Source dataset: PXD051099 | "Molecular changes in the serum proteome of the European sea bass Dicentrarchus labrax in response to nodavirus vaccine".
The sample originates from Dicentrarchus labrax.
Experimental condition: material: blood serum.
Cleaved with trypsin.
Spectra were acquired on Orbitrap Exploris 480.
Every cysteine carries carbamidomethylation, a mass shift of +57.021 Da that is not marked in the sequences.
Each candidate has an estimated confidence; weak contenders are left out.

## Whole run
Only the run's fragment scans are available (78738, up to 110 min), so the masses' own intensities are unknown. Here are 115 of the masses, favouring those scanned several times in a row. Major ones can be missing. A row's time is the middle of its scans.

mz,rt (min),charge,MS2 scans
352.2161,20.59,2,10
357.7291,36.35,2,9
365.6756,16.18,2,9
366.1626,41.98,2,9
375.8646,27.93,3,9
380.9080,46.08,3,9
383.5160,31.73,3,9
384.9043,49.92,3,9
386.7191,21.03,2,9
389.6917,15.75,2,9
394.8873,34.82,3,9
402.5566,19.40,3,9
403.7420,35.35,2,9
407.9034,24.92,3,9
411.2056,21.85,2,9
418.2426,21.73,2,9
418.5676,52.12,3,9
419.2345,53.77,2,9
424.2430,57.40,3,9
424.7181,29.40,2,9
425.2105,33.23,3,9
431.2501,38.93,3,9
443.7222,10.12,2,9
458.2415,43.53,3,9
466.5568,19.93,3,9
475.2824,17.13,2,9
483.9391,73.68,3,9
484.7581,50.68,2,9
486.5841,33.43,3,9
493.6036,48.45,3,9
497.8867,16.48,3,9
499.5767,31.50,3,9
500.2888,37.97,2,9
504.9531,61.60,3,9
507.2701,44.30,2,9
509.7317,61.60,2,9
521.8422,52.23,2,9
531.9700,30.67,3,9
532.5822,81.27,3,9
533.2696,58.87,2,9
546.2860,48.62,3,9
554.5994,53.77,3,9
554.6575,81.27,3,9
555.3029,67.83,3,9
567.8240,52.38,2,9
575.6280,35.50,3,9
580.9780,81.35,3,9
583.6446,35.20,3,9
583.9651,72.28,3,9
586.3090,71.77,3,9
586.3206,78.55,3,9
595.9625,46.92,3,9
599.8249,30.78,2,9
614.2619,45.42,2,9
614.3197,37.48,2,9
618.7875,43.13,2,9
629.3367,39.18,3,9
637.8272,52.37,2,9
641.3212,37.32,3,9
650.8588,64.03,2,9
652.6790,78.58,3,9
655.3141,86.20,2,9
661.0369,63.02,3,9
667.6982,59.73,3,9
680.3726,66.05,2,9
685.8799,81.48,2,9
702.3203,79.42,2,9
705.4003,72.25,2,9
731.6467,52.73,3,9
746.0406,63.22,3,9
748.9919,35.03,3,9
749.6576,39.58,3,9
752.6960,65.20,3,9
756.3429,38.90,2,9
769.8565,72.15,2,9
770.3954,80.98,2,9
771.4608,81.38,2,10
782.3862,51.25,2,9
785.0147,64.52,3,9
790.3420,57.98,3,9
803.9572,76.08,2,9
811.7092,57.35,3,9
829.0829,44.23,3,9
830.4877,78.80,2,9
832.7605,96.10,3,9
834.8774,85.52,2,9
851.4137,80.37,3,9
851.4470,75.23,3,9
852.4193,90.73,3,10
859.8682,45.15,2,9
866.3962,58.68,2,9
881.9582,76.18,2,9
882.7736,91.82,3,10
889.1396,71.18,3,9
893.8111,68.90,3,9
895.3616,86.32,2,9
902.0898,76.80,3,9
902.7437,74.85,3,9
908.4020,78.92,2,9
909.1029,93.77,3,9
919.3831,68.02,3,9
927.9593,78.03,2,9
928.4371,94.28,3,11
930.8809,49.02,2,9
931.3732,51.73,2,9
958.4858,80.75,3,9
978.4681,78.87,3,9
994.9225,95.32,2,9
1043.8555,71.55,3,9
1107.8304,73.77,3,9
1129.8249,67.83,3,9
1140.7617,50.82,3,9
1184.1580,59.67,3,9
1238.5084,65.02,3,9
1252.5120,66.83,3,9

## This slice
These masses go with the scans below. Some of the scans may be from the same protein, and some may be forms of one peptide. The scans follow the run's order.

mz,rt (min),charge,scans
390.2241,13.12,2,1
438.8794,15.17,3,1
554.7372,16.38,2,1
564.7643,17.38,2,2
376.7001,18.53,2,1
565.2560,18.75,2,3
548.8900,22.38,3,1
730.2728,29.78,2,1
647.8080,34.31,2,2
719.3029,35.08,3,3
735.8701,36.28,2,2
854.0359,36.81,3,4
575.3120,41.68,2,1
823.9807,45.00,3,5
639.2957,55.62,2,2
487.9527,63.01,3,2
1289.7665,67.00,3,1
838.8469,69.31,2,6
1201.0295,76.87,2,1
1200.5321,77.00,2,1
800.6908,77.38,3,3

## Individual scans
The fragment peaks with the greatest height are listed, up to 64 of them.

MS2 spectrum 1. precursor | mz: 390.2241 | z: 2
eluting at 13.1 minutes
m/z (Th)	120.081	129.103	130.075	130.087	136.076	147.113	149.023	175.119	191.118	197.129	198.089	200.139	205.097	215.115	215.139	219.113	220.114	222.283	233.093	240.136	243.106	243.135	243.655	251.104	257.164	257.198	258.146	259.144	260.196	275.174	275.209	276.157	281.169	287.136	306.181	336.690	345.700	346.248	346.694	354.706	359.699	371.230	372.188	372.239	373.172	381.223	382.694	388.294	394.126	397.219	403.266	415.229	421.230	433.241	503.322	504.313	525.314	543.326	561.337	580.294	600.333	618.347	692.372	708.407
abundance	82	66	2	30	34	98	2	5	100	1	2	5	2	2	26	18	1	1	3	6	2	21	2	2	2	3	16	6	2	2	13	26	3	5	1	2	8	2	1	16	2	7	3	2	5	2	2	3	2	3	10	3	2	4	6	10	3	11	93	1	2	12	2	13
Ion assignments:
m/z 120.081: imm(F)
m/z 129.103: y1-H2O
m/z 130.087: y1-NH3
m/z 147.113: y1
m/z 191.118: a2
m/z 200.139: int AK
m/z 205.097: int FG
m/z 219.113: b2
m/z 243.655: y5-H2O++
m/z 257.164: int GAK
m/z 257.198: y2-H2O
m/z 275.209: y2
m/z 281.169: y6++
m/z 287.136: int GTGA
m/z 345.700: y7-H2O++
m/z 346.248: y3
m/z 354.706: y7++
m/z 381.223: parent-H2O++
m/z 403.266: y4
m/z 504.313: y5
m/z 543.326: y6-H2O
m/z 561.337: y6
m/z 708.407: y7
Likeliest peptide: AFGTGAKK (confidence 99%)

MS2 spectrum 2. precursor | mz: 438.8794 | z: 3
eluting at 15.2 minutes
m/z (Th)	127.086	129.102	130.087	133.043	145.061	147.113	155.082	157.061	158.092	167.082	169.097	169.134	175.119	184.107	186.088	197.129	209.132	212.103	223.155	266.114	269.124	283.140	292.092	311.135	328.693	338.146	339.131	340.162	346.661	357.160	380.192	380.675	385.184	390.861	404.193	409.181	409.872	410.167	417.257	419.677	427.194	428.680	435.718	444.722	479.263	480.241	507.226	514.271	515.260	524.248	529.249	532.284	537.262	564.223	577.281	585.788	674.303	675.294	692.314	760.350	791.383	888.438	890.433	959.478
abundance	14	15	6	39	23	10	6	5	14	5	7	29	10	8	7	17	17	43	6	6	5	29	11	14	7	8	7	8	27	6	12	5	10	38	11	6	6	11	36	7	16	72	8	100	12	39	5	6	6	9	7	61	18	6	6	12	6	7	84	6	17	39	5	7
Ion assignments:
m/z 127.086: int GP-CO
m/z 129.102: y1-H2O
m/z 130.087: y1-NH3
m/z 133.043: imm(C(cam))
m/z 145.061: b2
m/z 147.113: y1
m/z 155.082: int GP
m/z 158.092: int NA-CO
m/z 169.097: int AP
m/z 169.134: int PV-CO
m/z 184.107: int PN-CO
m/z 186.088: int NA
m/z 197.129: int PV
m/z 209.132: y4++
m/z 212.103: int PN
m/z 269.124: int GPN
m/z 283.140: int PNA
m/z 338.146: b4-H2O
m/z 339.131: b4-NH3
m/z 340.162: int GPNA
m/z 346.661: y6++
m/z 357.160: int PVC
m/z 380.192: int PNAP
m/z 390.861: y11+++
m/z 409.181: b5-H2O
m/z 409.872: y12+++
m/z 410.167: b5-NH3
m/z 417.257: y4
m/z 427.194: b5
m/z 444.722: y8++
m/z 479.263: int PNAPV
m/z 480.241: y9++
m/z 515.260: y5-NH3
m/z 524.248: b6
m/z 532.284: y5
m/z 537.262: y10++
m/z 577.281: y11-NH3++
m/z 585.788: y11++
m/z 675.294: y6-NH3
m/z 692.314: y6
m/z 791.383: y7
m/z 888.438: y8
m/z 959.478: y9
Likeliest peptide: SGPNAPVCN(deam)GRGK (confidence 99%)

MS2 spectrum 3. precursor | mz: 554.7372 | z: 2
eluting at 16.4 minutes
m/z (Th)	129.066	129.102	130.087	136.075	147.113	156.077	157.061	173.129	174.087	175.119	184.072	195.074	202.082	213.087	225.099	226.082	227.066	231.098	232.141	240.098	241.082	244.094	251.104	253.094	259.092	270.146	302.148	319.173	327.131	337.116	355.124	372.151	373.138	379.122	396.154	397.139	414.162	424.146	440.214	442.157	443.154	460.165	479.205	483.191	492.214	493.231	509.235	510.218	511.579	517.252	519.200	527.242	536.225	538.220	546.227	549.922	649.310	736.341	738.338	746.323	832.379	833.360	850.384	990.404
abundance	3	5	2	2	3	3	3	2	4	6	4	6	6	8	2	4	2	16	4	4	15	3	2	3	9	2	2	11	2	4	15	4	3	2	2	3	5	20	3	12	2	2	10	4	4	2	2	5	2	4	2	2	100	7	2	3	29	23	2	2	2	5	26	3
Ion assignments:
m/z 174.087: int NS-CO
m/z 175.119: y1
m/z 184.072: int NS-H2O
m/z 202.082: int NS
m/z 226.082: int EN-H2O
m/z 231.098: a2
m/z 232.141: y2
m/z 241.082: b2-H2O
m/z 244.094: int EN
m/z 259.092: b2
m/z 302.148: y3-NH3
m/z 319.173: y3
m/z 355.124: b3-H2O
m/z 373.138: b3
m/z 442.157: b4-H2O
m/z 460.165: b4
m/z 479.205: y4
m/z 519.200: y5-NH3
m/z 536.225: y5
m/z 546.227: parent-NH3++
m/z 649.310: y6
m/z 736.341: y7
m/z 832.379: y8-H2O
m/z 833.360: y8-NH3
m/z 850.384: y8
Likeliest peptide: EENSLGCSGR (confidence 99%)

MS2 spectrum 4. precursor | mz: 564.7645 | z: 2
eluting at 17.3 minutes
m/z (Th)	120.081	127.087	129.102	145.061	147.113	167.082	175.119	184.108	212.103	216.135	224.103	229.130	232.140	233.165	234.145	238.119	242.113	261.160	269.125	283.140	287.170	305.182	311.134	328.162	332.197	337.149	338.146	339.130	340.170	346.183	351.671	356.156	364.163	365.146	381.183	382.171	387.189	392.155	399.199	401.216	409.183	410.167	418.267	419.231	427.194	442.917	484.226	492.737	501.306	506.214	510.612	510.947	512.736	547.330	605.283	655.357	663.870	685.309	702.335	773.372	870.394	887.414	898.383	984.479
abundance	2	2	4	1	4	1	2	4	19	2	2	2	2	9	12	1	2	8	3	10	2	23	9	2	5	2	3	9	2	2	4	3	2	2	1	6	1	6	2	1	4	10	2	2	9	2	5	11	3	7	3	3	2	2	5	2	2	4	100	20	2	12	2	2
Compared with scan 2, this peptide measures about 186.10 Da lighter. The peaks in common include that scan's b2 and b5. Moved by the same mass, divided by the ion's charge: that scan's y5 to 346.183 (y3 here), y6 to 506.214 (y4 here), y7 to 605.283 (y5 here), y8 to 702.335 (y6 here), y8++ to 351.671 (y6++ here).
Ion assignments:
m/z 145.061: b2
m/z 175.119: y1
m/z 184.108: int PN-CO
m/z 212.103: int PN
m/z 224.103: b3-H2O
m/z 232.140: y2
m/z 242.113: b3
m/z 269.125: int GPN
m/z 283.140: int PNA
m/z 328.162: a4
m/z 338.146: b4-H2O
m/z 339.130: b4-NH3
m/z 346.183: y3
m/z 351.671: y6++
m/z 356.156: b4
m/z 387.189: y7++
m/z 399.199: a5
m/z 409.183: b5-H2O
m/z 410.167: b5-NH3
m/z 427.194: b5
m/z 484.226: y9-NH3++
m/z 492.737: y9++
m/z 506.214: y4
m/z 512.736: y10-NH3++
m/z 605.283: y5
m/z 685.309: y6-NH3
m/z 702.335: y6
m/z 773.372: y7
m/z 870.394: y8-NH3
m/z 887.414: y8
Likeliest peptide: SGPNAPVCNGR (confidence 99%)

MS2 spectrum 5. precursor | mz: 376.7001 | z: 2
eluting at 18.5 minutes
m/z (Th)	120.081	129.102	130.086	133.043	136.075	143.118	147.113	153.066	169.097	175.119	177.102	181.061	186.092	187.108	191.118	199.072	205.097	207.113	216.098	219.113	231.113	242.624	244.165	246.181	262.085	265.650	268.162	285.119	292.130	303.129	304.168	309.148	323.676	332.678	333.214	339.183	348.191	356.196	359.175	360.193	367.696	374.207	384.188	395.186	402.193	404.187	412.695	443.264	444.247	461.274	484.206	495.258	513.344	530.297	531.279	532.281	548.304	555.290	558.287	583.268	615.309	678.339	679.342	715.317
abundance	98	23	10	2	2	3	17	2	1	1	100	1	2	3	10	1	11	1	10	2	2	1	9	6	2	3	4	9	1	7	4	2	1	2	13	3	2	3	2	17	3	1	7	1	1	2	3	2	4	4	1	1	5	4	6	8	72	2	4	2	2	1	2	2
Ion assignments:
m/z 120.081: imm(F)
m/z 129.102: y1-H2O
m/z 130.086: y1-NH3
m/z 147.113: y1
m/z 169.097: int SV-H2O
m/z 177.102: a2
m/z 187.108: int SV
m/z 205.097: b2
m/z 216.098: int SQ
m/z 246.181: y2
m/z 265.650: y5-H2O++
m/z 285.119: int SQS-H2O
m/z 292.130: b3
m/z 303.129: int SQS
m/z 333.214: y3
m/z 339.183: y6-H2O++
m/z 348.191: y6++
m/z 367.696: parent-H2O++
m/z 443.264: y4-H2O
m/z 444.247: y4-NH3
m/z 461.274: y4
m/z 530.297: y5-H2O
m/z 531.279: y5-NH3
m/z 548.304: y5
m/z 678.339: y6-NH3
Likeliest peptide: GFSQSVK (confidence 99%)

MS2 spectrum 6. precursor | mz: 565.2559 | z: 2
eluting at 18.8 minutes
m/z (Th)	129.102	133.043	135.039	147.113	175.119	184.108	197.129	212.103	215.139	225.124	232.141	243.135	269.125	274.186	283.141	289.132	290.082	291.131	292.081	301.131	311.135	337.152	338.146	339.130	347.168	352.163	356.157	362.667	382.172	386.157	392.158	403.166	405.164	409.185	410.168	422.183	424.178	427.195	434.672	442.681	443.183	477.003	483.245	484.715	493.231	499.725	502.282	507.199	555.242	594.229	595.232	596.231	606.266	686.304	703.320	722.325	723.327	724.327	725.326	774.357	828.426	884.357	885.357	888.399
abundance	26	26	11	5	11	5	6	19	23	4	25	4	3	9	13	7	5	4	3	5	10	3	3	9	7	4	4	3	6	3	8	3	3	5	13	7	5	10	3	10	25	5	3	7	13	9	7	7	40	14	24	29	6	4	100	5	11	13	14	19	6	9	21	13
Against scan 4, this peptide measures about 0.98 Da heavier. Recurring here: scan 4's b4, b5, y1 and y2. Moved by the same mass, divided by the ion's charge: scan 4's y3 to 347.168, y4 to 507.199, y5 to 606.266, y6 to 703.320, y6++ to 352.163.
Ion assignments:
m/z 133.043: imm(C(cam))
m/z 175.119: y1
m/z 232.141: y2
m/z 269.125: int GPN
m/z 283.141: int PNA
m/z 338.146: b4-H2O
m/z 339.130: b4-NH3
m/z 347.168: y3
m/z 352.163: y6++
m/z 356.157: b4
m/z 409.185: b5-H2O
m/z 410.168: b5-NH3
m/z 427.195: b5
m/z 484.715: y9-NH3++
m/z 493.231: y9++
m/z 507.199: y4
m/z 606.266: y5
m/z 703.320: y6
m/z 774.357: y7
m/z 888.399: y8
Likeliest peptide: SGPNAPVCN(deam)GR (confidence 99%)

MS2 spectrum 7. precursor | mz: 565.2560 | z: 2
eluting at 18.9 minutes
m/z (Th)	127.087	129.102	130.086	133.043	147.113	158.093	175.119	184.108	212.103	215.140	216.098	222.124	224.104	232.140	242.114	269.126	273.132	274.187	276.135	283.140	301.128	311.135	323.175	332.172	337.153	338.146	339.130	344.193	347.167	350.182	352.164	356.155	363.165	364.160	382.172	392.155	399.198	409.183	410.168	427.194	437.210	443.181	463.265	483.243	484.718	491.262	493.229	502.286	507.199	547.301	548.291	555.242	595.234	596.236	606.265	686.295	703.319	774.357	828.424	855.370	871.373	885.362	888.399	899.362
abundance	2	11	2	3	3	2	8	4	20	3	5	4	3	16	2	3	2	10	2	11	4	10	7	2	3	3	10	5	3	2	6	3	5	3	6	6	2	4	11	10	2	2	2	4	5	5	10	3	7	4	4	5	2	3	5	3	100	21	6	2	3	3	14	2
Same precursor as scan 6 and at about the same time. The peaks in common include scan 6's y3, y4, y5, y6, y6++, y7, y8 and y9++.
Ion assignments:
m/z 133.043: imm(C(cam))
m/z 158.093: y1-NH3
m/z 175.119: y1
m/z 184.108: int PN-CO
m/z 212.103: int PN
m/z 224.104: b3-H2O
m/z 232.140: y2
m/z 242.114: b3
m/z 269.126: int GPN
m/z 283.140: int PNA
m/z 338.146: b4-H2O
m/z 339.130: b4-NH3
m/z 347.167: y3
m/z 352.164: y6++
m/z 356.155: b4
m/z 399.198: a5
m/z 409.183: b5-H2O
m/z 410.168: b5-NH3
m/z 427.194: b5
m/z 484.718: y9-NH3++
m/z 493.229: y9++
m/z 507.199: y4
m/z 606.265: y5
m/z 686.295: y6-NH3
m/z 703.319: y6
m/z 774.357: y7
m/z 871.373: y8-NH3
m/z 888.399: y8
Likeliest peptide: SGPNAPVCN(deam)GR (confidence 99%)

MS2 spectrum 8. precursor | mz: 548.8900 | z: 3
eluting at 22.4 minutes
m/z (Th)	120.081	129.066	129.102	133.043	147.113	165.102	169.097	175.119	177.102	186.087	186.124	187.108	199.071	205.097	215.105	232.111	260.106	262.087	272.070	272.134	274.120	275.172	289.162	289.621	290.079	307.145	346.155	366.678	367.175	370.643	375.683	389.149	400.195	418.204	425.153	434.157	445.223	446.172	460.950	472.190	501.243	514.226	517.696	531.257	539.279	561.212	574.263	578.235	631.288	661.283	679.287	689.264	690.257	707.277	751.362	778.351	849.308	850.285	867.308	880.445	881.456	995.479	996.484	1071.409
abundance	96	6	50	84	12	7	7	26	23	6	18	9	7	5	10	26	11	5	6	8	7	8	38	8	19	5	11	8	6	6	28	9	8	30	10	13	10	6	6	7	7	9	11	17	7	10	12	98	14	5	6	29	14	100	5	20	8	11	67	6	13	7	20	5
Ion assignments:
m/z 120.081: imm(F)
m/z 133.043: imm(C(cam))
m/z 169.097: b2-NH3
m/z 175.119: y1
m/z 177.102: int GF-CO
m/z 186.124: b2
m/z 205.097: int GF
m/z 232.111: int CV-CO
m/z 260.106: int CV
m/z 262.087: int CE-CO
m/z 272.070: int CE-H2O
m/z 272.134: y2-NH3
m/z 289.162: y2
m/z 289.621: y4++
m/z 290.079: int CE
m/z 307.145: b6-H2O++
m/z 346.155: b3
m/z 389.149: int CVE
m/z 400.195: y3-H2O
m/z 418.204: y3
m/z 425.153: y6-H2O++
m/z 434.157: y6++
m/z 445.223: b4
m/z 446.172: int CVEG
m/z 561.212: y4-NH3
m/z 574.263: b5
m/z 578.235: y4
m/z 631.288: b6
m/z 689.264: y5-H2O
m/z 690.257: y5-NH3
m/z 707.277: y5
m/z 778.351: b7
m/z 850.285: y6-NH3
m/z 867.308: y6
Likeliest peptide: GKCVEGFCECENR (confidence 99%)

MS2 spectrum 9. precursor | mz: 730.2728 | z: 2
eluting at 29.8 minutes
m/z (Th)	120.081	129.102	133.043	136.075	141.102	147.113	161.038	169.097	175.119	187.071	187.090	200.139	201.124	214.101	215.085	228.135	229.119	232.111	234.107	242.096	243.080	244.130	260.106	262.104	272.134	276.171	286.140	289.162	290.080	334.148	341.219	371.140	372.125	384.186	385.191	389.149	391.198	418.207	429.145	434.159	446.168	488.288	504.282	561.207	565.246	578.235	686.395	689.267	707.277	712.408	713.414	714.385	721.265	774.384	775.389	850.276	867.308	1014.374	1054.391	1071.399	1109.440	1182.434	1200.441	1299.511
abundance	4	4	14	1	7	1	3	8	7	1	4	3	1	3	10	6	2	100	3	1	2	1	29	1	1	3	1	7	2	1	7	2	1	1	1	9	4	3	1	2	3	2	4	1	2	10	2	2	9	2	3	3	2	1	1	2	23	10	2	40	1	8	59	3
Relative to scan 8, this peptide measures about 185.12 Da lighter. Recurring here: that scan's y1, y2, y3, y4, y5, y6 and y6++. Shifted by that mass: scan 8's b4 to 260.106 (b2 here), b5 to 389.149 (b3 here), b6 to 446.168 (b4 here).
Ion assignments:
m/z 120.081: imm(F)
m/z 133.043: a1
m/z 175.119: y1
m/z 187.071: int EG
m/z 201.124: int VE-CO
m/z 229.119: int VE
m/z 232.111: a2
m/z 242.096: b2-H2O
m/z 260.106: b2
m/z 272.134: y2-NH3
m/z 286.140: int VEG
m/z 289.162: y2
m/z 290.080: int CE
m/z 371.140: b3-H2O
m/z 389.149: b3
m/z 418.207: y3
m/z 434.159: y6++
m/z 446.168: b4
m/z 561.207: y4-NH3
m/z 578.235: y4
m/z 689.267: y5-H2O
m/z 707.277: y5
m/z 721.265: parent-H2O++
m/z 850.276: y6-NH3
m/z 867.308: y6
m/z 1014.374: y7
m/z 1071.399: y8
m/z 1182.434: y9-H2O
m/z 1200.441: y9
m/z 1299.511: y10
Likeliest peptide: CVEGFCECENR (confidence 99%)

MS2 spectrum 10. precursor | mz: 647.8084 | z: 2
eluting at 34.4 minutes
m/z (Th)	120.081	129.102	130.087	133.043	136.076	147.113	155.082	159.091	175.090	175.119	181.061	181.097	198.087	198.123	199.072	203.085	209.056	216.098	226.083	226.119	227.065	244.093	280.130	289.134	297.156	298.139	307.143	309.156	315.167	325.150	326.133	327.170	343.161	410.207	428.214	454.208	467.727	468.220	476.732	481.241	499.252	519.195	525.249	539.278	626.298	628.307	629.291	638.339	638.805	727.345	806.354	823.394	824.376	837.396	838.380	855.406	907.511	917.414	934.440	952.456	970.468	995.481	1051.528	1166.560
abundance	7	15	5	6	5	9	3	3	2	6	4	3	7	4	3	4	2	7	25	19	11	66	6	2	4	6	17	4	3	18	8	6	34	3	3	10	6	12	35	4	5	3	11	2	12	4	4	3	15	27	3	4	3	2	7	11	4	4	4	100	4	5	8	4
Ion assignments:
m/z 120.081: imm(F)
m/z 129.102: y1-H2O
m/z 130.087: y1-NH3
m/z 133.043: imm(C(cam))
m/z 147.113: y1
m/z 198.123: int PQ-CO
m/z 216.098: a2
m/z 226.083: b2-H2O
m/z 226.119: int PQ
m/z 227.065: b2-NH3
m/z 244.093: b2
m/z 289.134: y2-H2O
m/z 307.143: y2
m/z 315.167: a3
m/z 325.150: b3-H2O
m/z 326.133: b3-NH3
m/z 343.161: b3
m/z 428.214: int PQTT
m/z 454.208: y3
m/z 467.727: y8-H2O++
m/z 468.220: y8-NH3++
m/z 476.732: y8++
m/z 499.252: int PQTTA
m/z 525.249: y4
m/z 626.298: y5
m/z 638.805: parent-H2O++
m/z 727.345: y6
m/z 823.394: b8-H2O
m/z 824.376: b8-NH3
m/z 837.396: y7-H2O
m/z 838.380: y7-NH3
m/z 855.406: y7
m/z 934.440: y8-H2O
m/z 952.456: y8
m/z 970.468: b9-H2O
m/z 1051.528: y9
m/z 1166.560: y10
Likeliest peptide: QDVPQTTAFCK (confidence 99%)

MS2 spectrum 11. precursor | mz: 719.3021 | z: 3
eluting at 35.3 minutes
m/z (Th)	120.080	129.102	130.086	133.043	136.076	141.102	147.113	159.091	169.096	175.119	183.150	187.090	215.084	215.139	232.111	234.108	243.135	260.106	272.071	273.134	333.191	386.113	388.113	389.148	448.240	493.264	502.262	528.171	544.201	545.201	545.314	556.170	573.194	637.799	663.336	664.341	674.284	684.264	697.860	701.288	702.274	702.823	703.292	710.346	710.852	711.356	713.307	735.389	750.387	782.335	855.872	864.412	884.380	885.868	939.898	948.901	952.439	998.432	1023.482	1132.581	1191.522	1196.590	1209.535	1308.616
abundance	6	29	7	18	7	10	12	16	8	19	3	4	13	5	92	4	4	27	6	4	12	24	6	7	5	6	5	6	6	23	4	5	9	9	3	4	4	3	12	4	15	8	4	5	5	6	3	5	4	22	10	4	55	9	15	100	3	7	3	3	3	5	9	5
Compared with scan 9, the neutral mass is about 696.35 Da heavier. Recurring here: that scan's b2, b3 and y1. Moved by the same mass, divided by the ion's charge: scan 9's y6++ to 782.335 (y12++ here).
Ion assignments:
m/z 120.080: imm(F)
m/z 133.043: a1
m/z 175.119: y1
m/z 232.111: a2
m/z 260.106: b2
m/z 389.148: b3
m/z 493.264: y8++
m/z 502.262: y4
m/z 637.799: y10++
m/z 713.307: parent-H2O+++
m/z 782.335: y12++
m/z 855.872: y13++
m/z 884.380: y14++
m/z 939.898: y15-H2O++
m/z 948.901: y15++
m/z 998.432: y16++
Likeliest peptide: CVEGFCECENRVNPTER (confidence 99%)

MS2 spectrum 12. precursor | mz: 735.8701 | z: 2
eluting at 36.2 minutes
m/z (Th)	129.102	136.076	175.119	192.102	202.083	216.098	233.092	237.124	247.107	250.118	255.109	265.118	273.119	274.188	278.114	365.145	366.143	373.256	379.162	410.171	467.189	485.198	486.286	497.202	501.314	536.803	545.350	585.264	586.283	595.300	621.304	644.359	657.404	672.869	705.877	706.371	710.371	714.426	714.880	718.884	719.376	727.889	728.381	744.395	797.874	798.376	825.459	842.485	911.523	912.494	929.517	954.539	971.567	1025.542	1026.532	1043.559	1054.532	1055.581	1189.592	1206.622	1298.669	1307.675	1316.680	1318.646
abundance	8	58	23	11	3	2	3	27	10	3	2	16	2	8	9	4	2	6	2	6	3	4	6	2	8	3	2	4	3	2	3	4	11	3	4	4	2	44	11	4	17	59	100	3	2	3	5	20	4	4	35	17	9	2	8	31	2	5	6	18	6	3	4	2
Ion assignments:
m/z 136.076: imm(Y)
m/z 175.119: y1
m/z 202.083: int NS
m/z 216.098: int SQ
m/z 237.124: a2
m/z 247.107: b2-H2O
m/z 250.118: int YN-CO
m/z 255.109: int SQG-H2O
m/z 265.118: b2
m/z 273.119: int SQG
m/z 274.188: y2
m/z 278.114: int YN
m/z 365.145: int YNS
m/z 373.256: y3
m/z 379.162: int TYN
m/z 410.171: b3-H2O
m/z 501.314: y4
m/z 595.300: y11-NH3++
m/z 657.404: y6
m/z 714.426: y7
m/z 825.459: y8-NH3
m/z 842.485: y8
m/z 912.494: y9-NH3
m/z 929.517: y9
m/z 1025.542: y10-H2O
m/z 1026.532: y10-NH3
m/z 1043.559: y10
m/z 1189.592: y11-NH3
m/z 1206.622: y11
m/z 1307.675: y12
Likeliest peptide: YTYNSQGGVQVVR (confidence 99%)

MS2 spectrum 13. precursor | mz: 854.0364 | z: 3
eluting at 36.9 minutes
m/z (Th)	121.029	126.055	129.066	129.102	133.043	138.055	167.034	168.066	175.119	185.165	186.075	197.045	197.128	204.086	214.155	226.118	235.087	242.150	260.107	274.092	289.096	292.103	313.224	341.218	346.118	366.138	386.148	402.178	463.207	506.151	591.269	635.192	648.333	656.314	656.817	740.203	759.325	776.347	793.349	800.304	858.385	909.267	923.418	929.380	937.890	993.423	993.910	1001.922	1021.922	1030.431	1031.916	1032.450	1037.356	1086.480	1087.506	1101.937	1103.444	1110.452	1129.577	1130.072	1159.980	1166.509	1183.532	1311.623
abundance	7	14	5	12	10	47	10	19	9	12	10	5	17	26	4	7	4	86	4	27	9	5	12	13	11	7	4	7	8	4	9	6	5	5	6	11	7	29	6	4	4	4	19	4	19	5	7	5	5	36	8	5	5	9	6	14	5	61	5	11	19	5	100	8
Ion assignments:
m/z 129.066: b2
m/z 133.043: imm(C(cam))
m/z 175.119: y1
m/z 214.155: a3
m/z 242.150: b3
m/z 260.107: int VC
m/z 289.096: int QC
m/z 313.224: a4
m/z 341.218: b4
m/z 346.118: int CGQ
m/z 463.207: y3
m/z 506.151: int CGQC
m/z 591.269: y4
m/z 656.314: y10++
m/z 656.817: y10++ iso1
m/z 759.325: y6-NH3
m/z 776.347: y6
m/z 793.349: y12++
m/z 923.418: y7
m/z 929.380: y14-NH3++
m/z 937.890: y14++
m/z 1001.922: y15++
m/z 1021.922: y16-NH3++
m/z 1030.431: y16++
m/z 1086.480: y8
m/z 1101.937: y17-NH3++
m/z 1110.452: y17++
m/z 1159.980: y18++
m/z 1166.509: y9-NH3
m/z 1183.532: y9
m/z 1311.623: y10
Likeliest peptide: GALVCGQCECNKPYFGQQCQR (confidence 99%)

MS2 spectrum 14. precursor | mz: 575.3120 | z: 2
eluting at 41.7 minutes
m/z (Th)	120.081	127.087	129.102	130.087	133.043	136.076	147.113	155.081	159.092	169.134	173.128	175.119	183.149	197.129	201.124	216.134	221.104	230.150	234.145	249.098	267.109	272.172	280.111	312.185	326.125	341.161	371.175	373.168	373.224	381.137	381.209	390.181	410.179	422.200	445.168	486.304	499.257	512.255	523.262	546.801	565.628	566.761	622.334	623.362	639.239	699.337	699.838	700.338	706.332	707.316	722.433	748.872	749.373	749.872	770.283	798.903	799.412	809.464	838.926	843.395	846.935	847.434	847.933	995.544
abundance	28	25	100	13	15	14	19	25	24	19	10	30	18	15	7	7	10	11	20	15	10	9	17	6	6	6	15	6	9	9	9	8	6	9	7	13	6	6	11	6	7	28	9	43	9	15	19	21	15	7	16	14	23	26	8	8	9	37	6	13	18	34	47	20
Ion assignments:
m/z 127.087: a2
m/z 155.081: b2
m/z 159.092: imm(W)
m/z 175.119: y1
m/z 272.172: y2
m/z 312.185: y5++
m/z 341.161: b3
m/z 371.175: int PWS
m/z 373.224: y3
m/z 410.179: b4-H2O
m/z 486.304: y4
m/z 546.801: y9++
m/z 623.362: y5
m/z 722.433: y6
m/z 809.464: y7
m/z 995.544: y8
Likeliest peptide: GPWSVHITPR (confidence 99%)

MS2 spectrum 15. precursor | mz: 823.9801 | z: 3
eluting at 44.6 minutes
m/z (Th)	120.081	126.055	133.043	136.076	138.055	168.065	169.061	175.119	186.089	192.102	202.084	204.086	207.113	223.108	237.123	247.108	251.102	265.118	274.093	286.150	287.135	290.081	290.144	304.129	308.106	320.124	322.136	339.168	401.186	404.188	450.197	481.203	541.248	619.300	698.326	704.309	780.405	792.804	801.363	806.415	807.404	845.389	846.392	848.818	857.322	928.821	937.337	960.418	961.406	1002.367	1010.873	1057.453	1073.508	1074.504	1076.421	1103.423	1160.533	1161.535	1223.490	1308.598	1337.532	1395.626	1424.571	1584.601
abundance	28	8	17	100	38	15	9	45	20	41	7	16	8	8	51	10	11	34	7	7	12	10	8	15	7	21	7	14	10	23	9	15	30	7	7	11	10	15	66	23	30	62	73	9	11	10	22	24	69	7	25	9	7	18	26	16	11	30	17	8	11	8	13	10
Ion assignments:
m/z 120.081: imm(F)
m/z 133.043: imm(C(cam))
m/z 136.076: imm(Y)
m/z 175.119: y1
m/z 186.089: int GQ
m/z 202.084: int SN
m/z 237.123: a2
m/z 247.108: b2-H2O
m/z 265.118: b2
m/z 287.135: int TGQ
m/z 290.081: int CE
m/z 290.144: y2
m/z 304.129: b3-H2O
m/z 308.106: int FC
m/z 322.136: b3
m/z 401.186: y6++
m/z 404.188: y3
m/z 450.197: b4
m/z 481.203: y7++
m/z 541.248: y4
m/z 704.309: y5
m/z 792.804: y12++
m/z 801.363: y6
m/z 857.322: y13++
m/z 928.821: y14-NH3++
m/z 937.337: y14++
m/z 1002.367: y15-NH3++
m/z 1010.873: y15++
m/z 1076.421: y8
m/z 1223.490: y9
m/z 1337.532: y10
m/z 1424.571: y11
m/z 1584.601: y12
Likeliest peptide: YTGQFCECSNFDCPYHNDR (confidence 99%)

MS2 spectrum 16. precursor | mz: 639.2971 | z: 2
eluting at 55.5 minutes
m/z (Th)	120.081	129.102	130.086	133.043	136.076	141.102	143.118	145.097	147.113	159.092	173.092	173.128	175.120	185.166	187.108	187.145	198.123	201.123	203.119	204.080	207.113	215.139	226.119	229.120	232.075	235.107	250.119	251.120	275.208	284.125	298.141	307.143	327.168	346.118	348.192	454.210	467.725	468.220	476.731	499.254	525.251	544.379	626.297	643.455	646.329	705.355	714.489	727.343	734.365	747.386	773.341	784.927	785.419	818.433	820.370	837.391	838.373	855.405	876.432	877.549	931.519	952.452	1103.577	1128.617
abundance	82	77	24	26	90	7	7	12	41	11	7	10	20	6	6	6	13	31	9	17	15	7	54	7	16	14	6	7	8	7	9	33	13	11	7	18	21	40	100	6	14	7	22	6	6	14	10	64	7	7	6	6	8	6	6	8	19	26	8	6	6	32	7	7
Relative to scan 10, this peptide measures about 17.02 Da lighter. Shared peaks include scan 10's y2, y3, y4, y5, y6, y7, y8 and y8++.
Ion assignments:
m/z 120.081: imm(F)
m/z 129.102: y1-H2O
m/z 130.086: y1-NH3
m/z 133.043: imm(C(cam))
m/z 145.097: int TA-CO
m/z 147.113: y1
m/z 173.092: int TA
m/z 198.123: int PQ-CO
m/z 226.119: int PQ
m/z 298.141: a3
m/z 307.143: y2
m/z 327.168: int PQT
m/z 454.210: y3
m/z 467.725: y8-H2O++
m/z 468.220: y8-NH3++
m/z 476.731: y8++
m/z 499.254: int PQTTA
m/z 525.251: y4
m/z 626.297: y5
m/z 727.343: y6
m/z 837.391: y7-H2O
m/z 838.373: y7-NH3
m/z 855.405: y7
m/z 952.452: y8
Likeliest peptide: (pyro)-QDVPQTTAFCK (confidence 99%)

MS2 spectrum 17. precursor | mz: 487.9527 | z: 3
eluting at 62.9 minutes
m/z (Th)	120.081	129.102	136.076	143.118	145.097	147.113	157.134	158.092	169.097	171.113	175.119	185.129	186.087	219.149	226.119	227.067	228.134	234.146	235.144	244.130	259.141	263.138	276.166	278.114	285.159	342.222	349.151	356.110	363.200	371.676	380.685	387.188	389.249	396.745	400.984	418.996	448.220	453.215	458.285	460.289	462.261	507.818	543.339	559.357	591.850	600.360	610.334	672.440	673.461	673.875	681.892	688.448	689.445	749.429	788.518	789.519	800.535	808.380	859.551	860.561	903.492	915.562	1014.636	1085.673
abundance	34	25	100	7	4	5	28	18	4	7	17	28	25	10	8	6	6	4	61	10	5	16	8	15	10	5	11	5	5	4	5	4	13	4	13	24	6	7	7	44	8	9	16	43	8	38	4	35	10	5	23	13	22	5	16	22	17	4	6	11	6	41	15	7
Ion assignments:
m/z 136.076: imm(Y)
m/z 143.118: int AV-CO
m/z 157.134: int AL-CO
m/z 158.092: y1-NH3
m/z 171.113: int AV
m/z 175.119: y1
m/z 185.129: int AL
m/z 186.087: int NA
m/z 235.144: a2
m/z 244.130: int DK
m/z 259.141: y2-NH3
m/z 263.138: b2
m/z 276.166: y2
m/z 278.114: int YN
m/z 349.151: int YNA
m/z 389.249: y3
m/z 448.220: b4
m/z 458.285: y8++
m/z 460.289: y4
m/z 507.818: y9++
m/z 543.339: y10++
m/z 559.357: y5
m/z 591.850: y11-NH3++
m/z 600.360: y11++
m/z 672.440: y6
m/z 681.892: y12++
m/z 800.535: y7
m/z 903.492: b8
m/z 915.562: y8
m/z 1014.636: y9
m/z 1085.673: y10
Likeliest peptide: VYNAVDKLVALTR (confidence 75%)

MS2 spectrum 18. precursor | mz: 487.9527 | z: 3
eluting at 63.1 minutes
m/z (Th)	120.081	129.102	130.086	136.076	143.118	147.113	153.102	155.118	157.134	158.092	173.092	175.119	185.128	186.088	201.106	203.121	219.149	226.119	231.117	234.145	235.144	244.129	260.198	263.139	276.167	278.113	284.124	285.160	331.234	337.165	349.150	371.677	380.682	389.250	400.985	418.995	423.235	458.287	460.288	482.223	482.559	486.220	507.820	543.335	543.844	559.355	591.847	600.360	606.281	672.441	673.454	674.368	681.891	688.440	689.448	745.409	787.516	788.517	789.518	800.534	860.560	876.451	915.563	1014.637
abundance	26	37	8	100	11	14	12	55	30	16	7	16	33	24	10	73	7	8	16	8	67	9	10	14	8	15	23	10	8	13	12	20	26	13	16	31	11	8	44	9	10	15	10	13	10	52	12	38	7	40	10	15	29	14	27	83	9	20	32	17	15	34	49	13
Ion assignments:
m/z 136.076: imm(Y)
m/z 158.092: y1-NH3
m/z 175.119: y1
m/z 235.144: a2
m/z 263.139: b2
m/z 276.167: y2
m/z 349.150: int YNA
m/z 389.250: y3
m/z 458.287: y8++
m/z 460.288: y4
m/z 507.820: y9++
m/z 543.335: y10++
m/z 559.355: y5
m/z 591.847: y11-NH3++
m/z 600.360: y11++
m/z 672.441: y6
m/z 681.891: y12++
m/z 800.534: y7
m/z 915.563: y8
m/z 1014.637: y9
Likeliest peptide: VYNAVDKLVALTR (confidence 75%)

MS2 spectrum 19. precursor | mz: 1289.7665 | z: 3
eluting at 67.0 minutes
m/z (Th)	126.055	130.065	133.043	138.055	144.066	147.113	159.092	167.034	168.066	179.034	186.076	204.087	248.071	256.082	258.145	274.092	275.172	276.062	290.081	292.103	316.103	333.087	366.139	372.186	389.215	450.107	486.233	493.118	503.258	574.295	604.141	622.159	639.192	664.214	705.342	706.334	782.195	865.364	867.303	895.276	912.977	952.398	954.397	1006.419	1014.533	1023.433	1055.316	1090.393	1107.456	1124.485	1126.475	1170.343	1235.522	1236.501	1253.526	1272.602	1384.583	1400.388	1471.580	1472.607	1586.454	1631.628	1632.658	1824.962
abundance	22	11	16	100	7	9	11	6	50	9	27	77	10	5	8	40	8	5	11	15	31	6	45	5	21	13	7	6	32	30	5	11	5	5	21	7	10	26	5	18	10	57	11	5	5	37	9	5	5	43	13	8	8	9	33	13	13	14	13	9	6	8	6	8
Ion assignments:
m/z 133.043: a1
m/z 147.113: y1
m/z 159.092: imm(W)
m/z 248.071: int CS
m/z 258.145: y2-NH3
m/z 275.172: y2
m/z 290.081: b2
m/z 333.087: int CGD
m/z 372.186: y3-NH3
m/z 389.215: y3
m/z 450.107: b3
m/z 486.233: y4-NH3
m/z 493.118: int CGDC
m/z 503.258: y4
m/z 574.295: y5
m/z 604.141: b5-H2O
m/z 622.159: b5
m/z 705.342: y6
m/z 782.195: b6
m/z 865.364: y7
m/z 895.276: b7
m/z 952.398: y8
m/z 1006.419: y9-NH3
m/z 1023.433: y9
m/z 1055.316: b8
m/z 1090.393: y19++
m/z 1107.456: y10-NH3
m/z 1124.485: y10
m/z 1170.343: b9
m/z 1235.522: y11-H2O
m/z 1236.501: y11-NH3
m/z 1253.526: y11
m/z 1384.583: y12
m/z 1400.388: b11
m/z 1471.580: y13
m/z 1586.454: b12
m/z 1631.628: y14
Likeliest peptide: CECGDCLCDDDWTGEDCSCSMETASCMANNQK with an M+1 precursor (confidence 99%)

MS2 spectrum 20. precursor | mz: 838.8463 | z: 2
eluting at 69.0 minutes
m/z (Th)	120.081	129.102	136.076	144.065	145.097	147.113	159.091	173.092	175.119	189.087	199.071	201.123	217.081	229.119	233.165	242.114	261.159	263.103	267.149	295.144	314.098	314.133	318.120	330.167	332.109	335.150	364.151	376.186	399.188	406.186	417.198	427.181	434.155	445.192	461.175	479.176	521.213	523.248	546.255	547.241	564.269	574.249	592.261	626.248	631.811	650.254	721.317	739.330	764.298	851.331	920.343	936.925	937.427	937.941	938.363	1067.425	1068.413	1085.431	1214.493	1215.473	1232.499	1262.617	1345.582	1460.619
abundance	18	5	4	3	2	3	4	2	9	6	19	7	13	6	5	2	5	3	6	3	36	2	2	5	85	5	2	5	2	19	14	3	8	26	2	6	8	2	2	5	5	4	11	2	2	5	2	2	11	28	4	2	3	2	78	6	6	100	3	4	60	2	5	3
Ion assignments:
m/z 120.081: imm(F)
m/z 175.119: y1
m/z 189.087: a2
m/z 199.071: b2-H2O
m/z 201.123: int DL-CO
m/z 217.081: b2
m/z 229.119: int DL
m/z 233.165: int LF-CO
m/z 261.159: int LF
m/z 267.149: int FF-CO
m/z 295.144: int FF
m/z 314.098: b3-H2O
m/z 318.120: y2-NH3
m/z 330.167: int TDL
m/z 332.109: b3
m/z 335.150: y2
m/z 376.186: int DLF
m/z 406.186: y3
m/z 417.198: a4
m/z 427.181: b4-H2O
m/z 445.192: b4
m/z 461.175: y8-NH3++
m/z 521.213: y4
m/z 564.269: a5
m/z 574.249: b5-H2O
m/z 592.261: b5
m/z 650.254: y5
m/z 721.317: b6-H2O
m/z 739.330: b6
m/z 764.298: y6
m/z 851.331: y7
m/z 938.363: y8
m/z 1067.425: y9-H2O
m/z 1068.413: y9-NH3
m/z 1085.431: y9
m/z 1214.493: y10-H2O
m/z 1215.473: y10-NH3
m/z 1232.499: y10
m/z 1345.582: y11
m/z 1460.619: y12
Likeliest peptide: DTDLFFSSNEDACR (confidence 99%)

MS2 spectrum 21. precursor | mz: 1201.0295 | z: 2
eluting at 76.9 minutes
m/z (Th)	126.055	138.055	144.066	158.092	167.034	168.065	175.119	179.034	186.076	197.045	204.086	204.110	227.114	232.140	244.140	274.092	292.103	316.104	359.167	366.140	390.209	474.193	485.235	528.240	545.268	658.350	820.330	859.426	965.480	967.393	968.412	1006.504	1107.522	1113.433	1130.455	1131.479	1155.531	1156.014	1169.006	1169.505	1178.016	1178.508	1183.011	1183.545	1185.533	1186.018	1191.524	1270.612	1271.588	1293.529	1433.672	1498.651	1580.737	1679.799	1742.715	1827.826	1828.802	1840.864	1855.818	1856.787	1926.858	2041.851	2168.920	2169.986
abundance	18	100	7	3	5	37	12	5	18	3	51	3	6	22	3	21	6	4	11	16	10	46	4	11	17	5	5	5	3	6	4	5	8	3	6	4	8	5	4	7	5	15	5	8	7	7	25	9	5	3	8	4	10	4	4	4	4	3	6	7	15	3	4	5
Ion assignments:
m/z 158.092: y1-NH3
m/z 175.119: y1
m/z 227.114: b2-NH3
m/z 232.140: y2
m/z 244.140: b2
m/z 359.167: b3
m/z 474.193: b4
m/z 528.240: y5-NH3
m/z 545.268: y5
m/z 658.350: y6
m/z 820.330: b7
m/z 859.426: y8
m/z 967.393: b8
m/z 968.412: b16-NH3++
m/z 1006.504: y9
m/z 1113.433: b9-NH3
m/z 1130.455: b9
m/z 1191.524: parent-H2O++
m/z 1270.612: y11
m/z 1293.529: b10
m/z 1433.672: y12
m/z 1580.737: y13
m/z 1679.799: y14
m/z 1742.715: b14
m/z 1855.818: b15
m/z 1926.858: y16
m/z 2168.920: b18
Likeliest peptide: SRDDSCVFYYTFSNLPSEGR with an M+1 precursor (confidence 99%)

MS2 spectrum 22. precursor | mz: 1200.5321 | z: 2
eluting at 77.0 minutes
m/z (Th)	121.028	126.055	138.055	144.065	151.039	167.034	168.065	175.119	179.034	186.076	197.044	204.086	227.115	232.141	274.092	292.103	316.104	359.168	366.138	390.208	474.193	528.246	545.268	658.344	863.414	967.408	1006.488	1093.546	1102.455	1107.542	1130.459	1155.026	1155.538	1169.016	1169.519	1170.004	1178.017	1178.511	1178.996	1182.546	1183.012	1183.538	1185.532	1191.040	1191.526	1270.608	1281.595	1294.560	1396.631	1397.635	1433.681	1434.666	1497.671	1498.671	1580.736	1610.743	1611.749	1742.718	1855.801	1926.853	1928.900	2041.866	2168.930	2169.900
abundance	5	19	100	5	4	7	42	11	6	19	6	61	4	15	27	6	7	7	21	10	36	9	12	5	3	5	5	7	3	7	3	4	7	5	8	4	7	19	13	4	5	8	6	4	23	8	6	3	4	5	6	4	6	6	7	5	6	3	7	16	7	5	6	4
Ion assignments:
m/z 175.119: y1
m/z 227.115: b2-NH3
m/z 232.141: y2
m/z 359.168: b3
m/z 474.193: b4
m/z 528.246: y5-NH3
m/z 545.268: y5
m/z 658.344: y6
m/z 967.408: b8
m/z 1006.488: y9
m/z 1107.542: y10
m/z 1130.459: b9
m/z 1191.526: parent-H2O++
m/z 1270.608: y11
m/z 1433.681: y12
m/z 1580.736: y13
m/z 1742.718: b14
m/z 1855.801: b15
m/z 1926.853: y16
m/z 2168.930: b18
Likeliest peptide: SRDDSCVFYYTFSNLPSEGR (confidence 99%)

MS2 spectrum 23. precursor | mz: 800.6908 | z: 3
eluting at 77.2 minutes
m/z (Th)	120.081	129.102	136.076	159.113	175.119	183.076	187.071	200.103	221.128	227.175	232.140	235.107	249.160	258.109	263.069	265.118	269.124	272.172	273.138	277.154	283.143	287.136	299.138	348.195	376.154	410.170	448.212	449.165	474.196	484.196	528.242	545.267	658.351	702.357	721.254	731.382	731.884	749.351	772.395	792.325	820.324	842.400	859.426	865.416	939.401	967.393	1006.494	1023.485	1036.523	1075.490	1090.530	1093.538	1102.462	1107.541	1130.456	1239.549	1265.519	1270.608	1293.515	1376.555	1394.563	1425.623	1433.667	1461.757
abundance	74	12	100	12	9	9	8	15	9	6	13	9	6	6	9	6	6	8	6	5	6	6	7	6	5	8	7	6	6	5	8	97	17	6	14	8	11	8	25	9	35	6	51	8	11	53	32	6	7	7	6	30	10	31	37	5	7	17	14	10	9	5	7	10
The same neutral mass as scan 22, in a different charge state and at about the same time. The peaks in common include that scan's y1, y2, y5, y6, y9, y10, y11 and y12.
Ion assignments:
m/z 120.081: imm(F)
m/z 136.076: imm(Y)
m/z 175.119: y1
m/z 187.071: int EG
m/z 232.140: y2
m/z 235.107: int FS
m/z 265.118: int YT
m/z 273.138: y5++
m/z 448.212: y4
m/z 474.196: b4
m/z 484.196: b8++
m/z 528.242: y5-NH3
m/z 545.267: y5
m/z 658.351: y6
m/z 721.254: b6
m/z 772.395: y7
m/z 792.325: a7
m/z 820.324: b7
m/z 842.400: y8-NH3
m/z 859.426: y8
m/z 939.401: a8
m/z 967.393: b8
m/z 1006.494: y9
m/z 1102.462: a9
m/z 1107.541: y10
m/z 1130.456: b9
m/z 1265.519: a10
m/z 1270.608: y11
m/z 1293.515: b10
m/z 1376.555: b11-H2O
m/z 1394.563: b11
m/z 1433.667: y12
Likeliest peptide: SRDDSCVFYYTFSNLPSEGR (confidence 99%)

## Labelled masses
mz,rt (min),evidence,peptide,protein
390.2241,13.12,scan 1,AFGTGAKK,Integrin beta subunit tail domain-containing protein (A0A8C4GLZ1)
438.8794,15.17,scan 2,SGPNAPVCN(deam)GRGK,Integrin beta subunit tail domain-containing protein (A0A8C4GLZ1)
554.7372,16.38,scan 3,EENSLGCSGR,Integrin beta subunit tail domain-containing protein (A0A8C4GLZ1)
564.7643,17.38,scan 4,SGPNAPVCNGR,Integrin beta subunit tail domain-containing protein (A0A8C4GLZ1)
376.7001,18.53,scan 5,GFSQSVK,Integrin beta subunit tail domain-containing protein (A0A8C4GLZ1)
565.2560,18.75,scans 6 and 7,SGPNAPVCN(deam)GR,Integrin beta subunit tail domain-containing protein (A0A8C4GLZ1)
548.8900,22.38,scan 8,GKCVEGFCECENR,Integrin beta subunit tail domain-containing protein (A0A8C4GLZ1)
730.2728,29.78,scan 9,CVEGFCECENR,Integrin beta subunit tail domain-containing protein (A0A8C4GLZ1)
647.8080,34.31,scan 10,QDVPQTTAFCK,Integrin beta subunit tail domain-containing protein (A0A8C4GLZ1)
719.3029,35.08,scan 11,CVEGFCECENRVNPTER,Integrin beta subunit tail domain-containing protein (A0A8C4GLZ1)
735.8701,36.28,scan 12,YTYNSQGGVQVVR,Integrin beta subunit tail domain-containing protein (A0A8C4GLZ1)
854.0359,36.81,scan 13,GALVCGQCECNKPYFGQQCQR,Integrin beta subunit tail domain-containing protein (A0A8C4GLZ1)
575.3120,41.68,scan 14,GPWSVHITPR,Integrin beta subunit tail domain-containing protein (A0A8C4GLZ1)
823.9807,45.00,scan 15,YTGQFCECSNFDCPYHNDR,Integrin beta subunit tail domain-containing protein (A0A8C4GLZ1)
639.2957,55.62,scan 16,(pyro)-QDVPQTTAFCK,Integrin beta subunit tail domain-containing protein (A0A8C4GLZ1)
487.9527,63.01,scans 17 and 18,VYNAVDKLVALTR (uncertain),-
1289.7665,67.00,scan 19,CECGDCLCDDDWTGEDCSCSMETASCMANNQK with an M+1 precursor,Integrin beta subunit tail domain-containing protein (A0A8C4GLZ1)
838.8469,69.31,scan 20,DTDLFFSSNEDACR,Integrin beta subunit tail domain-containing protein (A0A8C4GLZ1)
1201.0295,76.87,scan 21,SRDDSCVFYYTFSNLPSEGR with an M+1 precursor,Integrin beta subunit tail domain-containing protein (A0A8C4GLZ1)
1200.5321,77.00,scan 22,SRDDSCVFYYTFSNLPSEGR,Integrin beta subunit tail domain-containing protein (A0A8C4GLZ1)
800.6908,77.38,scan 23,SRDDSCVFYYTFSNLPSEGR,Integrin beta subunit tail domain-containing protein (A0A8C4GLZ1)

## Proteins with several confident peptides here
- Scans 1, 2, 3, 4, 5, 6, 7, 8, 9, 10, 11, 12, 13, 14, 15, 16, 19, 20, 21, 22 and 23: 16 peptides of Integrin beta subunit tail domain-containing protein (LOC127367762, A0A8C4GLZ1). These scans cover residues 69-81, 178-194, 210-303, 311-342, 387-394, 413-423 and 426-445 of its 457 residues.